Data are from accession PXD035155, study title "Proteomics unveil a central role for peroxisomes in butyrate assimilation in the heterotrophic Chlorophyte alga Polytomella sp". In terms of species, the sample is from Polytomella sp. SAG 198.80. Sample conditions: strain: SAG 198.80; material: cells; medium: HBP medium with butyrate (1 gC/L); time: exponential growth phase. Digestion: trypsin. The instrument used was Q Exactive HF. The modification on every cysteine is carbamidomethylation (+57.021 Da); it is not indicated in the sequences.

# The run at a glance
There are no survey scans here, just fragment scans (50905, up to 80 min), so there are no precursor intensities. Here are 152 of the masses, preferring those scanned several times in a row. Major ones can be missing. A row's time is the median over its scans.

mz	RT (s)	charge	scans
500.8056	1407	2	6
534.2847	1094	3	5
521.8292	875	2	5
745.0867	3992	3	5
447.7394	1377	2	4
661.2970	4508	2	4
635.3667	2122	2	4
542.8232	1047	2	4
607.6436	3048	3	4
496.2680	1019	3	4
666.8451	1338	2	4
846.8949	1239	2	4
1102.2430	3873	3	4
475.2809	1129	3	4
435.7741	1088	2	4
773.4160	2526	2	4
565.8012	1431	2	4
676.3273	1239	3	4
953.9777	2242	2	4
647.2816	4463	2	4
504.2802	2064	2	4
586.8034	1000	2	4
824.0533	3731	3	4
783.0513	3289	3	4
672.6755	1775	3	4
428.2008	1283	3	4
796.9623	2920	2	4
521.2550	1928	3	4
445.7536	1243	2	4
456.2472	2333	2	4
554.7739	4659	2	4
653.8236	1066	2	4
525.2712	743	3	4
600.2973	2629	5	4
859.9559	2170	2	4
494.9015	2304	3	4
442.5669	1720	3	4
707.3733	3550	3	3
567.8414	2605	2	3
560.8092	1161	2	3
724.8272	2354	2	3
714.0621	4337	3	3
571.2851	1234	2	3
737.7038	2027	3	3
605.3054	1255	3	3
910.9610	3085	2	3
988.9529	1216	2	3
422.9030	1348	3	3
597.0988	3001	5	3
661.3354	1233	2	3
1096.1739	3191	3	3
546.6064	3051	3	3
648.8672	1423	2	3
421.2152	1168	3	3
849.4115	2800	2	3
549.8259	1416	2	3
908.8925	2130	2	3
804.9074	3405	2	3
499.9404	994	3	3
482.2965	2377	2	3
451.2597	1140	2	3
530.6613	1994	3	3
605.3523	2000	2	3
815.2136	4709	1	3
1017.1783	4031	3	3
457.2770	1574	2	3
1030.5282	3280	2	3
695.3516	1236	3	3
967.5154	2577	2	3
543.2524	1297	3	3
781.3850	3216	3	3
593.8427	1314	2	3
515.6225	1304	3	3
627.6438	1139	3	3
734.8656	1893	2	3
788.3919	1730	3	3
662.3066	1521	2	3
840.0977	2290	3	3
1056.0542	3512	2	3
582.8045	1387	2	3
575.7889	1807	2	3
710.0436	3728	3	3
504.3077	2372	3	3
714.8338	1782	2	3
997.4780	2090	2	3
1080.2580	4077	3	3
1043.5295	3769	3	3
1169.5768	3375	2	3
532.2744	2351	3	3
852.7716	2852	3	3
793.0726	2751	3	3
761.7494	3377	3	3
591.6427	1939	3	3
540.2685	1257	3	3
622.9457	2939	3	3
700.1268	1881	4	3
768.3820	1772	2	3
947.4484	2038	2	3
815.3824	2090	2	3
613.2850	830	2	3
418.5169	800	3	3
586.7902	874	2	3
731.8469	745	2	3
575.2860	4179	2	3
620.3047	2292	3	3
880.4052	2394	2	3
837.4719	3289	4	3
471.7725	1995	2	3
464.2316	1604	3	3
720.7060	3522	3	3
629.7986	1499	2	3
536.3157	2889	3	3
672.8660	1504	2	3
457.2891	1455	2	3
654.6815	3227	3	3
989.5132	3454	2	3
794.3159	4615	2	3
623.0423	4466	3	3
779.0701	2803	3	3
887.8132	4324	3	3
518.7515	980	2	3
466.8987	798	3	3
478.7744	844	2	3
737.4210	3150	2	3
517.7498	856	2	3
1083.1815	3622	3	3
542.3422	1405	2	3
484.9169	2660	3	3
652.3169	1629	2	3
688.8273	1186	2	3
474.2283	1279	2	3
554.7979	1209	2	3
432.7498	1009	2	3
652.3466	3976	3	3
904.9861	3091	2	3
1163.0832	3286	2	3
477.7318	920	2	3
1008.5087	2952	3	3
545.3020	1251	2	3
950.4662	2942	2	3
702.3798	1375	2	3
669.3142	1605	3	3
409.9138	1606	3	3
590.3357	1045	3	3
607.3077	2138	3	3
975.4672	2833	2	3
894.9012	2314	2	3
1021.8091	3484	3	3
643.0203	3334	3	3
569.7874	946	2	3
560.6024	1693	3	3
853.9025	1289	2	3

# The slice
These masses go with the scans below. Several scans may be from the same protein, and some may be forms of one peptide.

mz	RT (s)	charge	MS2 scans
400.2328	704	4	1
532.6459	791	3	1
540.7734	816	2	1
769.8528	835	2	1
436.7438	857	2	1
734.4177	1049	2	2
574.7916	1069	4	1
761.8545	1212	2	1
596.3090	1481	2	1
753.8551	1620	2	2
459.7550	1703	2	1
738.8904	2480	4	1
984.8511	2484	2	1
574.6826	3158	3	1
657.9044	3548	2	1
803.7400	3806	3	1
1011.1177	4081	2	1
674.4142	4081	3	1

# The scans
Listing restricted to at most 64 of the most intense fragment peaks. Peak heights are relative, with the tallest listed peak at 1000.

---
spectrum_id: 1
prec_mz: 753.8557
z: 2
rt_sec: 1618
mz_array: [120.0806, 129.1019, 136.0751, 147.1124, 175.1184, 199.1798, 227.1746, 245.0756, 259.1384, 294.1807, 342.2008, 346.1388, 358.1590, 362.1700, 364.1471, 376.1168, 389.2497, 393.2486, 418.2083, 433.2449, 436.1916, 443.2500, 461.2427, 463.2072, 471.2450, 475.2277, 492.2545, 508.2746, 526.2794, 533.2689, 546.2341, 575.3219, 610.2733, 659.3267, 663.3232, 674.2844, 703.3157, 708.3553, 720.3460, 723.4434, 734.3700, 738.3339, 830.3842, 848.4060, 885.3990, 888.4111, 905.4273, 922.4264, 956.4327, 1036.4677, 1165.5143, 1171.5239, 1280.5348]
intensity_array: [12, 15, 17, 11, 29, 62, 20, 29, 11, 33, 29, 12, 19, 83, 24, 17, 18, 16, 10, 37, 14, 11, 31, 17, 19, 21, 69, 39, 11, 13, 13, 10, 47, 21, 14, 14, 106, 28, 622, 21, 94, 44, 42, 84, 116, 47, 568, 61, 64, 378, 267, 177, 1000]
Peptide: LIDEMGQPMGPYR
Certainty: 99%
From: PPM-type phosphatase domain-containing protein (PPAR00522_LOCUS8103, A0A7S0YI47, Polytomella parva)
Annotation: y1 175.1184 | y4 492.2545 | y6 720.3460 | y7 848.4060 | y8 905.4273 | y9 1036.4677 | y10 1165.5143 | y11 1280.5348 | b2 227.1746 | b3 342.2008 | b4 471.2450 | y3-NH3 418.2083 | y4-NH3 475.2277 | y6-NH3 703.3157 | a2 199.1798 | a4 443.2500 | internal DE 245.0756 | internal IDE 358.1590 | internal DEM 376.1168 | internal PMGPY 546.2341 | imm Y 136.0751

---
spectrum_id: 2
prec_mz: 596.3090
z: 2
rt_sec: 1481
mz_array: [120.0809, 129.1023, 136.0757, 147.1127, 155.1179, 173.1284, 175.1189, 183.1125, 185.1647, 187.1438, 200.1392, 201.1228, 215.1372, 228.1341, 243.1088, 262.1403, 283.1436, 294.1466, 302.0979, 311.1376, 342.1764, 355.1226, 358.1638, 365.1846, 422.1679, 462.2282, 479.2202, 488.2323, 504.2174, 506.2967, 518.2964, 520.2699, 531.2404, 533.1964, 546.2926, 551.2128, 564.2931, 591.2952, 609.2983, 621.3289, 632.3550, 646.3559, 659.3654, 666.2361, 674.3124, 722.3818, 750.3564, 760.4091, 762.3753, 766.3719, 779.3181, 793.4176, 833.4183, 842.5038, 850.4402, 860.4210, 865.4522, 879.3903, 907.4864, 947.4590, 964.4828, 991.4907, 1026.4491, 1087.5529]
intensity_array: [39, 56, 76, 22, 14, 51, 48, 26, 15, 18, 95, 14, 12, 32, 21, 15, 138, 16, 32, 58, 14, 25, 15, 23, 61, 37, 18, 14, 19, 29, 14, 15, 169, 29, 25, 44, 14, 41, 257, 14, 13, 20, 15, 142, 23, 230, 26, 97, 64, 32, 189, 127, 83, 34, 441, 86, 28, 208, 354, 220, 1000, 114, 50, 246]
Peptide: NLNGAIFSAER
Certainty: 99%
From: Ribosomal eL28/Mak16 domain-containing protein (PPAR00522_LOCUS1073, A0A7S0UR37, Polytomella parva)
Annotation: y1 175.1189 | y4 462.2282 | y5 609.2983 | y6 722.3818 | y7 793.4176 | y8 850.4402 | y9 964.4828 | b2 228.1341 | b3 342.1764 | y8-NH3 833.4183 | y9-NH3 947.4590 | a2 200.1392 | internal NGA 243.1088 | imm F 120.0809

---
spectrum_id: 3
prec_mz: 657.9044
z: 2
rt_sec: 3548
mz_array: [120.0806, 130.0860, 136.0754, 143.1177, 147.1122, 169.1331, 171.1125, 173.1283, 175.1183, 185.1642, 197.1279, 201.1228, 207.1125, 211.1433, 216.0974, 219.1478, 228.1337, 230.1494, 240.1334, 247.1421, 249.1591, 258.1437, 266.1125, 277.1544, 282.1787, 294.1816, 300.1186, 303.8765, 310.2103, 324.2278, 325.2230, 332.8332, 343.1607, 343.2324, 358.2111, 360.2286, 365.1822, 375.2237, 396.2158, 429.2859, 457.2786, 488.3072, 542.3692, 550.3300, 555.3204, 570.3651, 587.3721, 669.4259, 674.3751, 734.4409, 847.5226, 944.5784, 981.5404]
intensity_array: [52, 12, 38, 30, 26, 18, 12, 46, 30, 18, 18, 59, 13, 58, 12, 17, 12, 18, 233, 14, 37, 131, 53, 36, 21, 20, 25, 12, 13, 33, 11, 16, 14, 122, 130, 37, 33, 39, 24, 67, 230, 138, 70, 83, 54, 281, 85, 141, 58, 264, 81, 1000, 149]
Peptide: LSGLPLFVLVEK
Certainty: 99%
From: adenine phosphoribosyltransferase (PPAR00522_LOCUS13915, A0A7S0V746, Polytomella parva)
Annotation: y1 147.1122 | y3 375.2237 | y4 488.3072 | y5 587.3721 | y6 734.4409 | y7 847.5226 | y8 944.5784 | b2 201.1228 | b3 258.1437 | y1-NH3 130.0860 | b3-H2O 240.1334 | a2 173.1283 | a3 230.1494 | internal GL-CO 143.1177 | internal GL 171.1125 | internal LP 211.1433 | internal FV-CO 219.1478 | internal FV 247.1421 | internal LPL 324.2278 | internal PLF 358.2111 | internal LFV 360.2286 | internal PLFV 457.2786 | internal PLFVL 570.3651 | internal PLFVLV 669.4259 | imm F 120.0806

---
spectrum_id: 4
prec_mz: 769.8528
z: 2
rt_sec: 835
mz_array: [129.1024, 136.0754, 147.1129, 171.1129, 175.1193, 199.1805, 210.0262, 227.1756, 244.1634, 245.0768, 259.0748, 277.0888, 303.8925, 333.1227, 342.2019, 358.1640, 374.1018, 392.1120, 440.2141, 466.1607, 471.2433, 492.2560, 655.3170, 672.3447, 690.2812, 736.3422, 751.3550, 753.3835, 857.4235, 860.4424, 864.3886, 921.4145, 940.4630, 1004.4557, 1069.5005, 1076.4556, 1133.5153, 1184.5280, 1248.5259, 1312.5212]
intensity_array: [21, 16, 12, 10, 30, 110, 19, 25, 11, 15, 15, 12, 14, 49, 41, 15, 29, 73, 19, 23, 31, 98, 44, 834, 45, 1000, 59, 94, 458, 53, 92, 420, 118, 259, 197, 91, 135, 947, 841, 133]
Relative to scan 1, the neutral mass is about 31.99 Da heavier. Recurring here: that scan's b2, b3, b4, y1 and y4. Shifted by that mass: that scan's y11 to 1312.5212.
Peptide: LIDEM[Oxidation]GQPM[Oxidation]GPYR
Certainty: 99%
From: PPM-type phosphatase domain-containing protein (PPAR00522_LOCUS8103, A0A7S0YI47, Polytomella parva)
Annotation: y1 175.1193 | y4 492.2560 | y6 736.3422 | y7 864.3886 | y8 921.4145 | y11 1312.5212 | b2 227.1756 | b3 342.2019 | b4 471.2433 | y6-CH4SO 672.3447 | y8-CH4SO 857.4235 | y9-CH4SO 1004.4557 | y11-CH4SO 1248.5259 | a2 199.1805 | internal M[Oxidation]GQ 333.1227 | internal DEM[Oxidation]-H2O 374.1018 | internal DEM[Oxidation] 392.1120 | imm Y 136.0754

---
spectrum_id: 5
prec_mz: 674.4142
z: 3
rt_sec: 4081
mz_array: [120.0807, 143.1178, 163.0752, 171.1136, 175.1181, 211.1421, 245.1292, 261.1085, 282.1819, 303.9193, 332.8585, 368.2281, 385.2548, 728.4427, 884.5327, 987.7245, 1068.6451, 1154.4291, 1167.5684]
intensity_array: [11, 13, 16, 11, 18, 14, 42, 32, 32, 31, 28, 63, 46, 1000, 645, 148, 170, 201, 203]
Peptide: GLIFGAPLAIALGVPFVPLR
Certainty: 90%
From: adenine phosphoribosyltransferase (PPAR00522_LOCUS13915, A0A7S0V746, Polytomella parva)
Annotation: y1 175.1181 | y3 385.2548 | y6 728.4427 | y8 884.5327 | y10 1068.6451 | b2 171.1136 | y3-NH3 368.2281 | a2 143.1178 | internal PL 211.1421 | internal PF 245.1292 | internal APL 282.1819 | imm F 120.0807

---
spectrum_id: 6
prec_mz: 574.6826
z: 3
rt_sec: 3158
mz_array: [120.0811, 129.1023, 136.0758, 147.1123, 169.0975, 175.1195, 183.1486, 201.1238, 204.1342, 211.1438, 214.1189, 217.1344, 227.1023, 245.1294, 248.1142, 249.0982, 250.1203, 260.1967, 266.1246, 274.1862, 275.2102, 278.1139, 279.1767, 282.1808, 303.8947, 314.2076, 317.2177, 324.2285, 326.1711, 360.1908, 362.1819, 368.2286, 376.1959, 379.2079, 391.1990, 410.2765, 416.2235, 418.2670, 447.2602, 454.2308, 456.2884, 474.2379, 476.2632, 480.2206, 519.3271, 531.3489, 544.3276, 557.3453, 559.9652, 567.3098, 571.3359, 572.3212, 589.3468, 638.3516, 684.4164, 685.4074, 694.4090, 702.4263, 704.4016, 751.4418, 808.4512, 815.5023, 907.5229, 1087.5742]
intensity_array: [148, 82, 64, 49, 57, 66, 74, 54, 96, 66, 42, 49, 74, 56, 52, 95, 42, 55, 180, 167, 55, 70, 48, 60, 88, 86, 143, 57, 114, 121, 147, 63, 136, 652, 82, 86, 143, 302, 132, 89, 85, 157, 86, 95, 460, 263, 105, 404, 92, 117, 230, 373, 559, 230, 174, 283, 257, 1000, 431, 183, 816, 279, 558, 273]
Peptide: QHLPIILVNYLTLGK
Certainty: 99%
From: PPM-type phosphatase domain-containing protein (PPAR00522_LOCUS8103, A0A7S0YI47, Polytomella parva)
Annotation: y1 147.1123 | y2 204.1342 | y3 317.2177 | y4 418.2670 | y5 531.3489 | y6 694.4090 | y7 808.4512 | y8 907.5229 | b2 266.1246 | b3 379.2079 | b4 476.2632 | b5 589.3468 | b6 702.4263 | b7 815.5023 | y1-H2O 129.1023 | y4-NH3^2 201.1238 | b2-H2O 248.1142 | b2-NH3 249.0982 | b3-NH3 362.1819 | b5-H2O 571.3359 | b5-NH3 572.3212 | b6-H2O 684.4164 | b6-NH3 685.4074 | b13-NH3^2 751.4418 | internal LP-CO 183.1486 | internal LP 211.1438 | internal VN 214.1189 | internal NY-CO 250.1203 | internal NY 278.1139 | internal LPI 324.2285 | internal NYL 391.1990 | imm Y 136.0758

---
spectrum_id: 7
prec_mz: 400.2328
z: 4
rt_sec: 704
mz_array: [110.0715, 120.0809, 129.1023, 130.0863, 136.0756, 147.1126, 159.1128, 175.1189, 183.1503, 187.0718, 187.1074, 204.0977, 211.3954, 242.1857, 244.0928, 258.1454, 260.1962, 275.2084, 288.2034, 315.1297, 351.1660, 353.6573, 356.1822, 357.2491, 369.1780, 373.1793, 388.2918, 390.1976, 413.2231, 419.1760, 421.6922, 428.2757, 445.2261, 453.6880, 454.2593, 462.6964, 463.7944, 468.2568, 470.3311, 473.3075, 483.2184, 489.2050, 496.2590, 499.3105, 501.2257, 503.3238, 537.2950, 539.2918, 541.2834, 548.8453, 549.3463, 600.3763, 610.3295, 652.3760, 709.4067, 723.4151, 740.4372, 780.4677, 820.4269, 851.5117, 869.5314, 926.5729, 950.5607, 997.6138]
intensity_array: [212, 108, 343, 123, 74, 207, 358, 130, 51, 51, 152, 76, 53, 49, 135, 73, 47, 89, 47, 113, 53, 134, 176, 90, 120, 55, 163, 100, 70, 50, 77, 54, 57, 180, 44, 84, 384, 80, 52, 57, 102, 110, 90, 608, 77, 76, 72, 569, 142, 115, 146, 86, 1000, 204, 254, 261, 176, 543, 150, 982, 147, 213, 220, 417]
Peptide: SVAN[Deamidated]QVAAVRPDLKK selected as M+1
Certainty: 80%
Next best: SVANQ[Deamidated]VAAVRPDLKK selected as M+1 - 10%
From: Ribosomal eL28/Mak16 domain-containing protein (PPAR00522_LOCUS1073, A0A7S0UR37, Polytomella parva)
Annotation for the leading candidate: y1 147.1126 | y2 275.2084 | y3 388.2918 | y4 503.3238 | y5 600.3763 | y7^2 428.2757 | y8 926.5729 | y8^2 463.7944 | y9 997.6138 | y9^2 499.3105 | y10^2 548.8453 | b2 187.1074 | b3 258.1454 | b5 501.2257 | y1-H2O 129.1023 | y1-NH3 130.0863 | b5-H2O 483.2184 | b11-NH3^2 539.2918 | a2 159.1128 | internal AN[Deamidated]Q 315.1297 | internal VRPD 468.2568 | y10^2+i 549.3463

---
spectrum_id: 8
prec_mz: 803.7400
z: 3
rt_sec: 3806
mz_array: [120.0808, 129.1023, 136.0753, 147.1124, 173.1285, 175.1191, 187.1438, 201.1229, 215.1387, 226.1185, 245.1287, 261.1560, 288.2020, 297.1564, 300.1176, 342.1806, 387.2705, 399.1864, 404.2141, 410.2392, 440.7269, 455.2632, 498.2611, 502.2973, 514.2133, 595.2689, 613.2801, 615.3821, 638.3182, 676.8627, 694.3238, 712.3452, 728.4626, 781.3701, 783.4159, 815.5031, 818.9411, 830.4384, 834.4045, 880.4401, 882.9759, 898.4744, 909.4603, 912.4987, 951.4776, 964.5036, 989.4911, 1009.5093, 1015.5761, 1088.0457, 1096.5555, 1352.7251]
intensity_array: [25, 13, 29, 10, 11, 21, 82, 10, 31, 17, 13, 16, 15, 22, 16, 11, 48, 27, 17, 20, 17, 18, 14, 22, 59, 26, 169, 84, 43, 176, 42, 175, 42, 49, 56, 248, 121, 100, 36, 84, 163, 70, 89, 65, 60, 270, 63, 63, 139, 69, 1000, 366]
Peptide: none found

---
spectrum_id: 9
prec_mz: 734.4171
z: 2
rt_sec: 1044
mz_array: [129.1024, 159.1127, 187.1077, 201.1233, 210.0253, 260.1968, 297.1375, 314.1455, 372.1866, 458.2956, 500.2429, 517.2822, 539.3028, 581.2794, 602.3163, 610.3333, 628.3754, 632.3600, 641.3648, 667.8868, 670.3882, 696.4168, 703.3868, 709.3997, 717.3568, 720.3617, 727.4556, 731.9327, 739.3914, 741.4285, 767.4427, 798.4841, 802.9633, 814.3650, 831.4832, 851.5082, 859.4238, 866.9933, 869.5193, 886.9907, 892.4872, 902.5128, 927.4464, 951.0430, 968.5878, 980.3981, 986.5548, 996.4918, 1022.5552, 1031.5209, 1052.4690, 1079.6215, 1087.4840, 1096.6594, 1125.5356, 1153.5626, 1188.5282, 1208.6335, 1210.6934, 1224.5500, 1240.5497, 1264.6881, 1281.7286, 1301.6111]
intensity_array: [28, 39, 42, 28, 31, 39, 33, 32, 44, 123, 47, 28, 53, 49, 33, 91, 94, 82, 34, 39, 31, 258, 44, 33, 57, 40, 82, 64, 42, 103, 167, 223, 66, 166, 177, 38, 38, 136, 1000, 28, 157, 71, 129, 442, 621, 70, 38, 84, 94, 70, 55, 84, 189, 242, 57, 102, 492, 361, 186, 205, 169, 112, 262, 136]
Peptide: SVANQVAAVRPDLK
Certainty: 99%
From: Ribosomal eL28/Mak16 domain-containing protein (PPAR00522_LOCUS1073, A0A7S0UR37, Polytomella parva)
Annotation: y2 260.1968 | y5 628.3754 | y6 727.4556 | y7 798.4841 | y8 869.5193 | y9 968.5878 | y10 1096.6594 | y11 1210.6934 | y12 1281.7286 | y12^2 641.3648 | b2 187.1077 | b4 372.1866 | b5 500.2429 | b12 1208.6335 | y1-H2O 129.1024 | y8-H2O 851.5082 | y10-NH3 1079.6215 | y12-NH3 1264.6881 | y12-H2O^2 632.3600 | a2 159.1127 | internal ANQ 314.1455

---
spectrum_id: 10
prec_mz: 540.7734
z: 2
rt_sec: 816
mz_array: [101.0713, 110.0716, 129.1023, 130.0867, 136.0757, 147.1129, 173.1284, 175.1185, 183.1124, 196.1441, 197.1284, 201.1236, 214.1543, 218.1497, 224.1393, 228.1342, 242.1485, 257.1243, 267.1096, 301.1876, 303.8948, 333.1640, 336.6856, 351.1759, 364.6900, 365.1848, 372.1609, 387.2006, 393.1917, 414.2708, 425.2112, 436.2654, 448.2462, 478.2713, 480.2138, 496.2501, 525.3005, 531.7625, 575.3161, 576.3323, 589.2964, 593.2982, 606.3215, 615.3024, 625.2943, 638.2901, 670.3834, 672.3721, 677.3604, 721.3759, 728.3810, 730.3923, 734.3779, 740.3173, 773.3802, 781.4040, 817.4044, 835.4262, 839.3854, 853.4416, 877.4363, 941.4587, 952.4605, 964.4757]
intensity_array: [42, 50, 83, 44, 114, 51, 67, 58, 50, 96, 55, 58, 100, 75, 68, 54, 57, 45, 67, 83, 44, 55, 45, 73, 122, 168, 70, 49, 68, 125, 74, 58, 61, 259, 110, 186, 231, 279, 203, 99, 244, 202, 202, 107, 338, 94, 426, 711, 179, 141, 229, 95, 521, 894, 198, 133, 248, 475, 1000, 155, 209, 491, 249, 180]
Peptide: QLVDEAYSR
Certainty: 90%
From: PPM-type phosphatase domain-containing protein (PPAR00522_LOCUS8103, A0A7S0YI47, Polytomella parva)
Annotation: y1 175.1185 | y3 425.2112 | y4 496.2501 | y5 625.2943 | y6 740.3173 | y7 839.3854 | y8 952.4605 | b2 242.1485 | b2-H2O 224.1393 | a1 101.0713 | a2 214.1543 | prec-H2O^2 531.7625 | imm Y 136.0757

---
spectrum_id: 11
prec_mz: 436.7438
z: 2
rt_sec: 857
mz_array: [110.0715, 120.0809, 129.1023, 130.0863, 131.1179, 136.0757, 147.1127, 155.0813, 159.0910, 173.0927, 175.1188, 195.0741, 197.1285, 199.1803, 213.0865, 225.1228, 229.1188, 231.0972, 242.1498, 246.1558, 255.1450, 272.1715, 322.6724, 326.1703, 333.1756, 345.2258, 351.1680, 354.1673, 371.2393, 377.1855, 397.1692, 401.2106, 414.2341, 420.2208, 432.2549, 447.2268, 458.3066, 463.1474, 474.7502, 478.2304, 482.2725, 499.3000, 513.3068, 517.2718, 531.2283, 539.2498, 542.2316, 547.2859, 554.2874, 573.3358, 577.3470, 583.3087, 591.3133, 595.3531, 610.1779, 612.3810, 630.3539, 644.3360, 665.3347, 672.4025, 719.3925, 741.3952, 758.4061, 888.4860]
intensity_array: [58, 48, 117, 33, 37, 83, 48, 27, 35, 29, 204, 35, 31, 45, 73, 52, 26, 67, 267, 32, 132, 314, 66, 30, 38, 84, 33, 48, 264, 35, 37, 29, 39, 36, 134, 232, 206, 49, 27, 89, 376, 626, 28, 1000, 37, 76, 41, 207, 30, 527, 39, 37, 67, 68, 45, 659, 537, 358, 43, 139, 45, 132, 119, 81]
Peptide: EAVDIVAR
Certainty: 90%
From: PPM-type phosphatase domain-containing protein (PPAR00522_LOCUS8103, A0A7S0YI47, Polytomella parva)
Annotation: y1 175.1188 | y2 246.1558 | y3 345.2258 | y4 458.3066 | y5 573.3358 | y6 672.4025 | b4-H2O 397.1692 | a2 173.0927

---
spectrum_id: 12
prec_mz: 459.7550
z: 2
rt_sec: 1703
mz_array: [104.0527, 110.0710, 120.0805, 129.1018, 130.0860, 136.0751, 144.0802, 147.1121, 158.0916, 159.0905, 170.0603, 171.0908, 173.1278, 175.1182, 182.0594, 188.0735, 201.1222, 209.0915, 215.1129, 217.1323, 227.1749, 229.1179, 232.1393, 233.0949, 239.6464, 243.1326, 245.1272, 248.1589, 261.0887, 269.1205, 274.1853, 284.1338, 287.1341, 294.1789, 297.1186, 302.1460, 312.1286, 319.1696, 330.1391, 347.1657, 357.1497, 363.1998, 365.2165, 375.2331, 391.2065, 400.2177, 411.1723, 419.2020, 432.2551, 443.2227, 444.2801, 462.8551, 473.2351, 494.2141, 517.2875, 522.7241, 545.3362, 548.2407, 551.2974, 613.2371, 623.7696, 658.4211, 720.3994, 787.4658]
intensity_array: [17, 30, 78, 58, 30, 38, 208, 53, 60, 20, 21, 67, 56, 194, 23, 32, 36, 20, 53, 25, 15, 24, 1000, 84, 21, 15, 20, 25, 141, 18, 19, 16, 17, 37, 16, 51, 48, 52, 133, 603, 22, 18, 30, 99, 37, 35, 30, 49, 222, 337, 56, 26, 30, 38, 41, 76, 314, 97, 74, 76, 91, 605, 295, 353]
Peptide: MELLLSGR
Certainty: 99%
From: Phosphoenolpyruvate carboxylase (PPAR00522_LOCUS12890, A0A7S0V0R6, Polytomella parva)
Annotation: y1 175.1182 | y2 232.1393 | y3 319.1696 | y4 432.2551 | y5 545.3362 | y6 658.4211 | y7 787.4658 | b2 261.0887 | y1-NH3 158.0916 | y2-NH3 215.1129 | y3-NH3 302.1460 | a2 233.0949 | internal LS-CO 173.1278 | internal LS 201.1222 | internal LL 227.1749 | internal EL 243.1326 | imm M 104.0527

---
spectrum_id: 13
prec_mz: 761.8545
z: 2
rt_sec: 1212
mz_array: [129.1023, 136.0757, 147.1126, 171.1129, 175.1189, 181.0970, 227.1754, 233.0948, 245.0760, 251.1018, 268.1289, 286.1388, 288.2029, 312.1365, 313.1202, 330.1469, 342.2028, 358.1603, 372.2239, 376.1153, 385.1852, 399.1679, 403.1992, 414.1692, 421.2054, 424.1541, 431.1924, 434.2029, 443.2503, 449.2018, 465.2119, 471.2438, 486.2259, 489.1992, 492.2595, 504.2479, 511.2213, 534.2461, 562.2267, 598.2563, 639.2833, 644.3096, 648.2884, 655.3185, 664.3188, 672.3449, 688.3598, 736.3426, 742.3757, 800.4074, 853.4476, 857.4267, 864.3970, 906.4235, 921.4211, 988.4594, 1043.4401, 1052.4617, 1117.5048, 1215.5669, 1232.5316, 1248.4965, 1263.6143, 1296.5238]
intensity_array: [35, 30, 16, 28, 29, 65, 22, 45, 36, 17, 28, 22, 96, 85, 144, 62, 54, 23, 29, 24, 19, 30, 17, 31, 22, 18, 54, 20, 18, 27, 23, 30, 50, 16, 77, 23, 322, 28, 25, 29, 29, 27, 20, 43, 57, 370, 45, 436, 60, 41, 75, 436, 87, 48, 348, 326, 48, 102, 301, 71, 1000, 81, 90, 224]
Compared with scan 4, the neutral mass is about 16.00 Da lighter. Shared peaks include scan 4's b2, b3, b4, y1, y4, y6, y7 and y8. Shifted by that mass: that scan's y11 to 1296.5238.
Peptide: LIDEMGQPM[Oxidation]GPYR
Certainty: 99%
From: PPM-type phosphatase domain-containing protein (PPAR00522_LOCUS8103, A0A7S0YI47, Polytomella parva)
Annotation: y1 175.1189 | y4 492.2595 | y5 639.2833 | y6 736.3426 | y7 864.3970 | y8 921.4211 | y9 1052.4617 | y11 1296.5238 | b2 227.1754 | b3 342.2028 | b4 471.2438 | y6-CH4SO 672.3449 | y7-CH4SO 800.4074 | y8-CH4SO 857.4267 | y9-CH4SO 988.4594 | y10-CH4SO 1117.5048 | y11-CH4SO 1232.5316 | a4 443.2503 | internal IDE 358.1603 | internal DEM 376.1153 | internal PM[Oxidation]GP 399.1679 | internal IDEM 489.1992 | imm Y 136.0757

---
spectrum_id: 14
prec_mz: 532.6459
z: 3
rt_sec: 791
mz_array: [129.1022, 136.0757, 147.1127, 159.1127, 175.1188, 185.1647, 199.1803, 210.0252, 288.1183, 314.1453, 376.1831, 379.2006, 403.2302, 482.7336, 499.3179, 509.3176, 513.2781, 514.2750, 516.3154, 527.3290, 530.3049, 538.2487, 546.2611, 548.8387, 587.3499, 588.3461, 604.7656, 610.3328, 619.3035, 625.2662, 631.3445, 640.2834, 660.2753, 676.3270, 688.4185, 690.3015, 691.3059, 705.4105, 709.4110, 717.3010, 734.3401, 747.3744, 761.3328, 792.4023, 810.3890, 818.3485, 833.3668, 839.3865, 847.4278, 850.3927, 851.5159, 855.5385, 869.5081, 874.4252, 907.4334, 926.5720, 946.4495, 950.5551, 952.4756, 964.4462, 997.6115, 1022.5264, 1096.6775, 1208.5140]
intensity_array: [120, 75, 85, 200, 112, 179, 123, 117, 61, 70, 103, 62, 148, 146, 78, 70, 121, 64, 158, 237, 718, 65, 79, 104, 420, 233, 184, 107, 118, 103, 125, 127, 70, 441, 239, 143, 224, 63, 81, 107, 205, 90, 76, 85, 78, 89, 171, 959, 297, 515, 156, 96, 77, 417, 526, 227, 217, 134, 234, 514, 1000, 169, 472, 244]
Against scan 9, this peptide measures about 128.10 Da heavier. Shifted by that mass, divided by the ion's charge: that scan's y6 to 855.5385 (y7 here), y7 to 926.5720 (y8 here), y8 to 997.6115 (y9 here), y9 to 1096.6775 (y10 here), y12^2 to 705.4105 (y13^2 here).
Peptide: SVANQVAAVRPDLKK
Certainty: 90%
From: Ribosomal eL28/Mak16 domain-containing protein (PPAR00522_LOCUS1073, A0A7S0UR37, Polytomella parva)
Annotation: y1 147.1127 | y7 855.5385 | y8 926.5720 | y9 997.6115 | y10 1096.6775 | y10^2 548.8387 | y13^2 705.4105 | y1-H2O 129.1022 | a2 159.1127

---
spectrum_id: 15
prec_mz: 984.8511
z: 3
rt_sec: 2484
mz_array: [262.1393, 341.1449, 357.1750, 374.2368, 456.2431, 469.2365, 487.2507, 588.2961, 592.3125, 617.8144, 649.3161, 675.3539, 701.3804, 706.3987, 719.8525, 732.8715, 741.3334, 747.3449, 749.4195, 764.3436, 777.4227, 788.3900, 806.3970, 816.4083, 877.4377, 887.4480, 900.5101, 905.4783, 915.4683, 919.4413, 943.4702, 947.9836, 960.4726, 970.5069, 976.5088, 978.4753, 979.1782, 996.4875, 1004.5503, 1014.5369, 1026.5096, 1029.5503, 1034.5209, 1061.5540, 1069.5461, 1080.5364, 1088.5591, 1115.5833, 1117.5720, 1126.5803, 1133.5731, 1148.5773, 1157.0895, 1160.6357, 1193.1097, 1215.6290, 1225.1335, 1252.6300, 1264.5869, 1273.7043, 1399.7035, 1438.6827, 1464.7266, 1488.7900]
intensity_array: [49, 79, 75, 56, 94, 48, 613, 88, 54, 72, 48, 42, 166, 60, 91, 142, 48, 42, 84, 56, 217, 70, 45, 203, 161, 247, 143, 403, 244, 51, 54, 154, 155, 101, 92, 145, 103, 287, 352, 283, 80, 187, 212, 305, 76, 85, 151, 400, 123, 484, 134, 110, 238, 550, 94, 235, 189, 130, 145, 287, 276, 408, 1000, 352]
Peptide: ALGDVLAHQVGVISQPDHTVVDLTPQDK
Certainty: 99%
From: PPM-type phosphatase domain-containing protein (PPAR00522_LOCUS8103, A0A7S0YI47, Polytomella parva)
Annotation: y2 262.1393 | y4 487.2507 | y5 588.2961 | y6 701.3804 | y7 816.4083 | y8 915.4683 | y9 1014.5369 | y10 1115.5833 | y11 1252.6300 | y13 1464.7266 | y13^2 732.8715 | y20^2 1088.5591 | y21^2 1157.0895 | b4 357.1750 | b5 456.2431 | b8 777.4227 | b9 905.4783 | b10 1004.5503 | b11 1061.5540 | b12 1160.6357 | b13 1273.7043 | b15 1488.7900 | b22^2 1126.5803 | y4-H2O 469.2365 | y11-H2O^2 617.8144 | y14-NH3^2 788.3900 | y21-NH3^2 1148.5773 | b22-H2O^2 1117.5720 | b24-NH3^2 1225.1335 | prec-NH3^3 979.1782 | internal QPD 341.1449

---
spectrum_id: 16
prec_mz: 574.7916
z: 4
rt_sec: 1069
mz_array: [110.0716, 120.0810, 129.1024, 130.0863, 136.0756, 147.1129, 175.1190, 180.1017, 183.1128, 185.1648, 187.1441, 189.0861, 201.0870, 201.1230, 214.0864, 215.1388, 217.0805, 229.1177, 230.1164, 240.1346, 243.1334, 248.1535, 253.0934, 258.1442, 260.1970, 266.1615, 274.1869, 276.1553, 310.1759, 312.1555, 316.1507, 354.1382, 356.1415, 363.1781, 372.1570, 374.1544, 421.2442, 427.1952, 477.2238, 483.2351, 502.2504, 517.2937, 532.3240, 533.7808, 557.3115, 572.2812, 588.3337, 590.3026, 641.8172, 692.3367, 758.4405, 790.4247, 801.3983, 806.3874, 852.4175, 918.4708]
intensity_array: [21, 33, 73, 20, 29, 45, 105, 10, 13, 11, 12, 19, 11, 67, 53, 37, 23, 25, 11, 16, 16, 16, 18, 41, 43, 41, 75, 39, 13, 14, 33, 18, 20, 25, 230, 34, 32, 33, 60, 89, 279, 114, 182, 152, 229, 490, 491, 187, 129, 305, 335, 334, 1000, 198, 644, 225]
Peptide: KGWEAIDLTTDHKPTTPEEK
Certainty: 90%
From: PPM-type phosphatase domain-containing protein (PPAR00522_LOCUS8103, A0A7S0YI47, Polytomella parva)
Annotation: y1 147.1129 | y2 276.1553 | y4 502.2504 | y7 801.3983 | y9^2 533.7808 | y11^2 641.8172 | y12^2 692.3367 | y14^2 806.3874 | b5 572.2812 | y1-H2O 129.1024 | y1-NH3 130.0863 | y2-H2O 258.1442 | b4-H2O 483.2351 | internal LT-CO 187.1441 | internal TD-CO 189.0861 | internal EA 201.0870 | internal ID-CO 201.1230 | internal LT 215.1388 | internal TD 217.0805 | internal ID 229.1177 | internal DH 253.0934 | internal HK 266.1615 | internal TDH 354.1382 | imm H 110.0716

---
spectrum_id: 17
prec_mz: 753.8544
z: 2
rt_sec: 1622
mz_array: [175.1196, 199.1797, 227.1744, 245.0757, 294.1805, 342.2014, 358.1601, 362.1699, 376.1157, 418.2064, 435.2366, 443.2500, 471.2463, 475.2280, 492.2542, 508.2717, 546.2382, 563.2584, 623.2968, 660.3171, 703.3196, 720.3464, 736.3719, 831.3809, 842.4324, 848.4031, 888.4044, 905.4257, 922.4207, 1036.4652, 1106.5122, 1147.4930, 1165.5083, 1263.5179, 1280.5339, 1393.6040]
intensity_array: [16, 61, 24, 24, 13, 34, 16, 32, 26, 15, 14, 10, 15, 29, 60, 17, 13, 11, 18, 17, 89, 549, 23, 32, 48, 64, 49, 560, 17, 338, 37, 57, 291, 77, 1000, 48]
The same precursor as scan 1 and at about the same time. Shared peaks include scan 1's y1, y4, y6, y7, y8, y9, y10 and y11.
Peptide: LIDEMGQPMGPYR
Certainty: 99%
From: PPM-type phosphatase domain-containing protein (PPAR00522_LOCUS8103, A0A7S0YI47, Polytomella parva)
Annotation: y1 175.1196 | y3 435.2366 | y4 492.2542 | y5 623.2968 | y6 720.3464 | y7 848.4031 | y8 905.4257 | y9 1036.4652 | y10 1165.5083 | y11 1280.5339 | b2 227.1744 | b3 342.2014 | b4 471.2463 | y3-NH3 418.2064 | y4-NH3 475.2280 | y6-NH3 703.3196 | y7-NH3 831.3809 | y8-NH3 888.4044 | y10-H2O 1147.4930 | y11-NH3 1263.5179 | a2 199.1797 | a4 443.2500 | internal DE 245.0757 | internal IDE 358.1601 | internal DEM 376.1157 | internal PMGPY 546.2382

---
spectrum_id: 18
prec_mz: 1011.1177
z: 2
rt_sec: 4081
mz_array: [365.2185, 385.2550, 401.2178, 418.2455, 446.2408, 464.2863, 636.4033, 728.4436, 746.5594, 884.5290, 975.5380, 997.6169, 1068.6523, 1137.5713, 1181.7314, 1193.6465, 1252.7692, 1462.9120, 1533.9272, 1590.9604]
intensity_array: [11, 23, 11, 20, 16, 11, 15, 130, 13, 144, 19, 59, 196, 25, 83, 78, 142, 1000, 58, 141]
Same neutral mass as scan 5, at another charge and at about the same time. Recurring here: scan 5's y3, y6, y8 and y10.
Peptide: GLIFGAPLAIALGVPFVPLR
Certainty: 99%
From: adenine phosphoribosyltransferase (PPAR00522_LOCUS13915, A0A7S0V746, Polytomella parva)
Annotation: y3 385.2550 | y6 728.4436 | y8 884.5290 | y9 997.6169 | y10 1068.6523 | y11 1181.7314 | y12 1252.7692 | y14 1462.9120 | y15 1533.9272 | y16 1590.9604 | internal GVPF 401.2178

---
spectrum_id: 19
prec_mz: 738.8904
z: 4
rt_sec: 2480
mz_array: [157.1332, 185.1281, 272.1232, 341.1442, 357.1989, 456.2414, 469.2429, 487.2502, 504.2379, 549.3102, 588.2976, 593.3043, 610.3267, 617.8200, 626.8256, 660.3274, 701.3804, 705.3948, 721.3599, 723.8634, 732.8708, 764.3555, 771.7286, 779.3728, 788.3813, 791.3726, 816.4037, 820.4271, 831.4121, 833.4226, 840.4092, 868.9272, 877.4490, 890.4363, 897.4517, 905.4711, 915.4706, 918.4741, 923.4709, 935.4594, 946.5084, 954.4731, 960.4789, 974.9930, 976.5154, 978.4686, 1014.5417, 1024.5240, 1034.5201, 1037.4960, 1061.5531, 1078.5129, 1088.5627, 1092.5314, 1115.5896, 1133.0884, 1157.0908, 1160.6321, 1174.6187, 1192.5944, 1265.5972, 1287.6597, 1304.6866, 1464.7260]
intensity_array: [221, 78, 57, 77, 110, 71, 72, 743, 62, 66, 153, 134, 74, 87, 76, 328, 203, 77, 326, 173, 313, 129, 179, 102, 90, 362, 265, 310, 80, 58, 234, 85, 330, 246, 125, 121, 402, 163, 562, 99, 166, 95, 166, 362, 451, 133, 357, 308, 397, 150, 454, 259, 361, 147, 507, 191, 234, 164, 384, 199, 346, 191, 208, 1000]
The same neutral mass as scan 15, in a different charge state and at about the same time. Recurring here: scan 15's y7, y8, y9, y10, y13, y13^2, y20^2 and y21^2.
Peptide: ALGDVLAHQVGVISQPDHTVVDLTPQDK
Certainty: 99%
From: PPM-type phosphatase domain-containing protein (PPAR00522_LOCUS8103, A0A7S0YI47, Polytomella parva)
Annotation: y4 487.2502 | y5 588.2976 | y6 701.3804 | y7 816.4037 | y8 915.4706 | y9 1014.5417 | y10 1115.5896 | y11^2 626.8256 | y13 1464.7260 | y13^2 732.8708 | y15^2 840.4092 | y18^2 974.9930 | y19^2 1024.5240 | y20^2 1088.5627 | y21^2 1157.0908 | y21^3 771.7286 | y22^2 1192.5944 | y26^3 923.4709 | b2 185.1281 | b5 456.2414 | b9 905.4711 | b11 1061.5531 | b12 1160.6321 | y4-H2O 469.2429 | y8-H2O 897.4517 | y11-H2O^2 617.8200 | y13-H2O^2 723.8634 | y14-NH3^2 788.3813 | y15-H2O^2 831.4121 | b23-NH3^2 1174.6187 | a2 157.1332 | internal GDV 272.1232 | internal QPD 341.1442

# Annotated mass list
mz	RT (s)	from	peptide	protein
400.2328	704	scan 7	SVAN[Deamidated]QVAAVRPDLKK selected as M+1 (uncertain)	Ribosomal eL28/Mak16 domain-containing protein (A0A7S0UR37)
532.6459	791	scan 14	SVANQVAAVRPDLKK	Ribosomal eL28/Mak16 domain-containing protein (A0A7S0UR37)
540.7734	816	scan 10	QLVDEAYSR	PPM-type phosphatase domain-containing protein (A0A7S0YI47)
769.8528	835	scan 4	LIDEM[Oxidation]GQPM[Oxidation]GPYR	PPM-type phosphatase domain-containing protein (A0A7S0YI47)
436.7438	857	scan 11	EAVDIVAR	PPM-type phosphatase domain-containing protein (A0A7S0YI47)
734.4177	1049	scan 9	SVANQVAAVRPDLK	Ribosomal eL28/Mak16 domain-containing protein (A0A7S0UR37)
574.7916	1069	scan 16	KGWEAIDLTTDHKPTTPEEK	PPM-type phosphatase domain-containing protein (A0A7S0YI47)
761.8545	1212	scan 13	LIDEMGQPM[Oxidation]GPYR	PPM-type phosphatase domain-containing protein (A0A7S0YI47)
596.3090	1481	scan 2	NLNGAIFSAER	Ribosomal eL28/Mak16 domain-containing protein (A0A7S0UR37)
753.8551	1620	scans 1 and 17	LIDEMGQPMGPYR	PPM-type phosphatase domain-containing protein (A0A7S0YI47)
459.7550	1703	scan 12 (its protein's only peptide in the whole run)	MELLLSGR	Phosphoenolpyruvate carboxylase (A0A7S0V0R6) (rests on one peptide)
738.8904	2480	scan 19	ALGDVLAHQVGVISQPDHTVVDLTPQDK	PPM-type phosphatase domain-containing protein (A0A7S0YI47)
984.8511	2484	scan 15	ALGDVLAHQVGVISQPDHTVVDLTPQDK	PPM-type phosphatase domain-containing protein (A0A7S0YI47)
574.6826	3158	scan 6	QHLPIILVNYLTLGK	PPM-type phosphatase domain-containing protein (A0A7S0YI47)
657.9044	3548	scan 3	LSGLPLFVLVEK	adenine phosphoribosyltransferase (A0A7S0V746)
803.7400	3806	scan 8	no label	-
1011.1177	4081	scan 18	GLIFGAPLAIALGVPFVPLR	adenine phosphoribosyltransferase (A0A7S0V746)
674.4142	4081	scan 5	GLIFGAPLAIALGVPFVPLR	adenine phosphoribosyltransferase (A0A7S0V746)

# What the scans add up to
- Scans 1, 4, 6, 10, 11, 13, 15, 16, 17 and 19: 6 peptides of PPM-type phosphatase domain-containing protein (PPAR00522_LOCUS8103, A0A7S0YI47, Polytomella parva). These scans cover residues 208-222, 281-300, 313-325, 341-368, 385-392 and 402-410 of its 438 residues.
- Scans 2, 7, 9 and 14: 3 peptides of Ribosomal eL28/Mak16 domain-containing protein (PPAR00522_LOCUS1073, A0A7S0UR37, Polytomella parva). These scans cover residues 21-31 and 92-106 of its 128 residues.
- Scans 3, 5 and 18: 2 peptides of adenine phosphoribosyltransferase (PPAR00522_LOCUS13915, A0A7S0V746, Polytomella parva). These scans cover residues 67-86 and 167-178 of its 181 residues.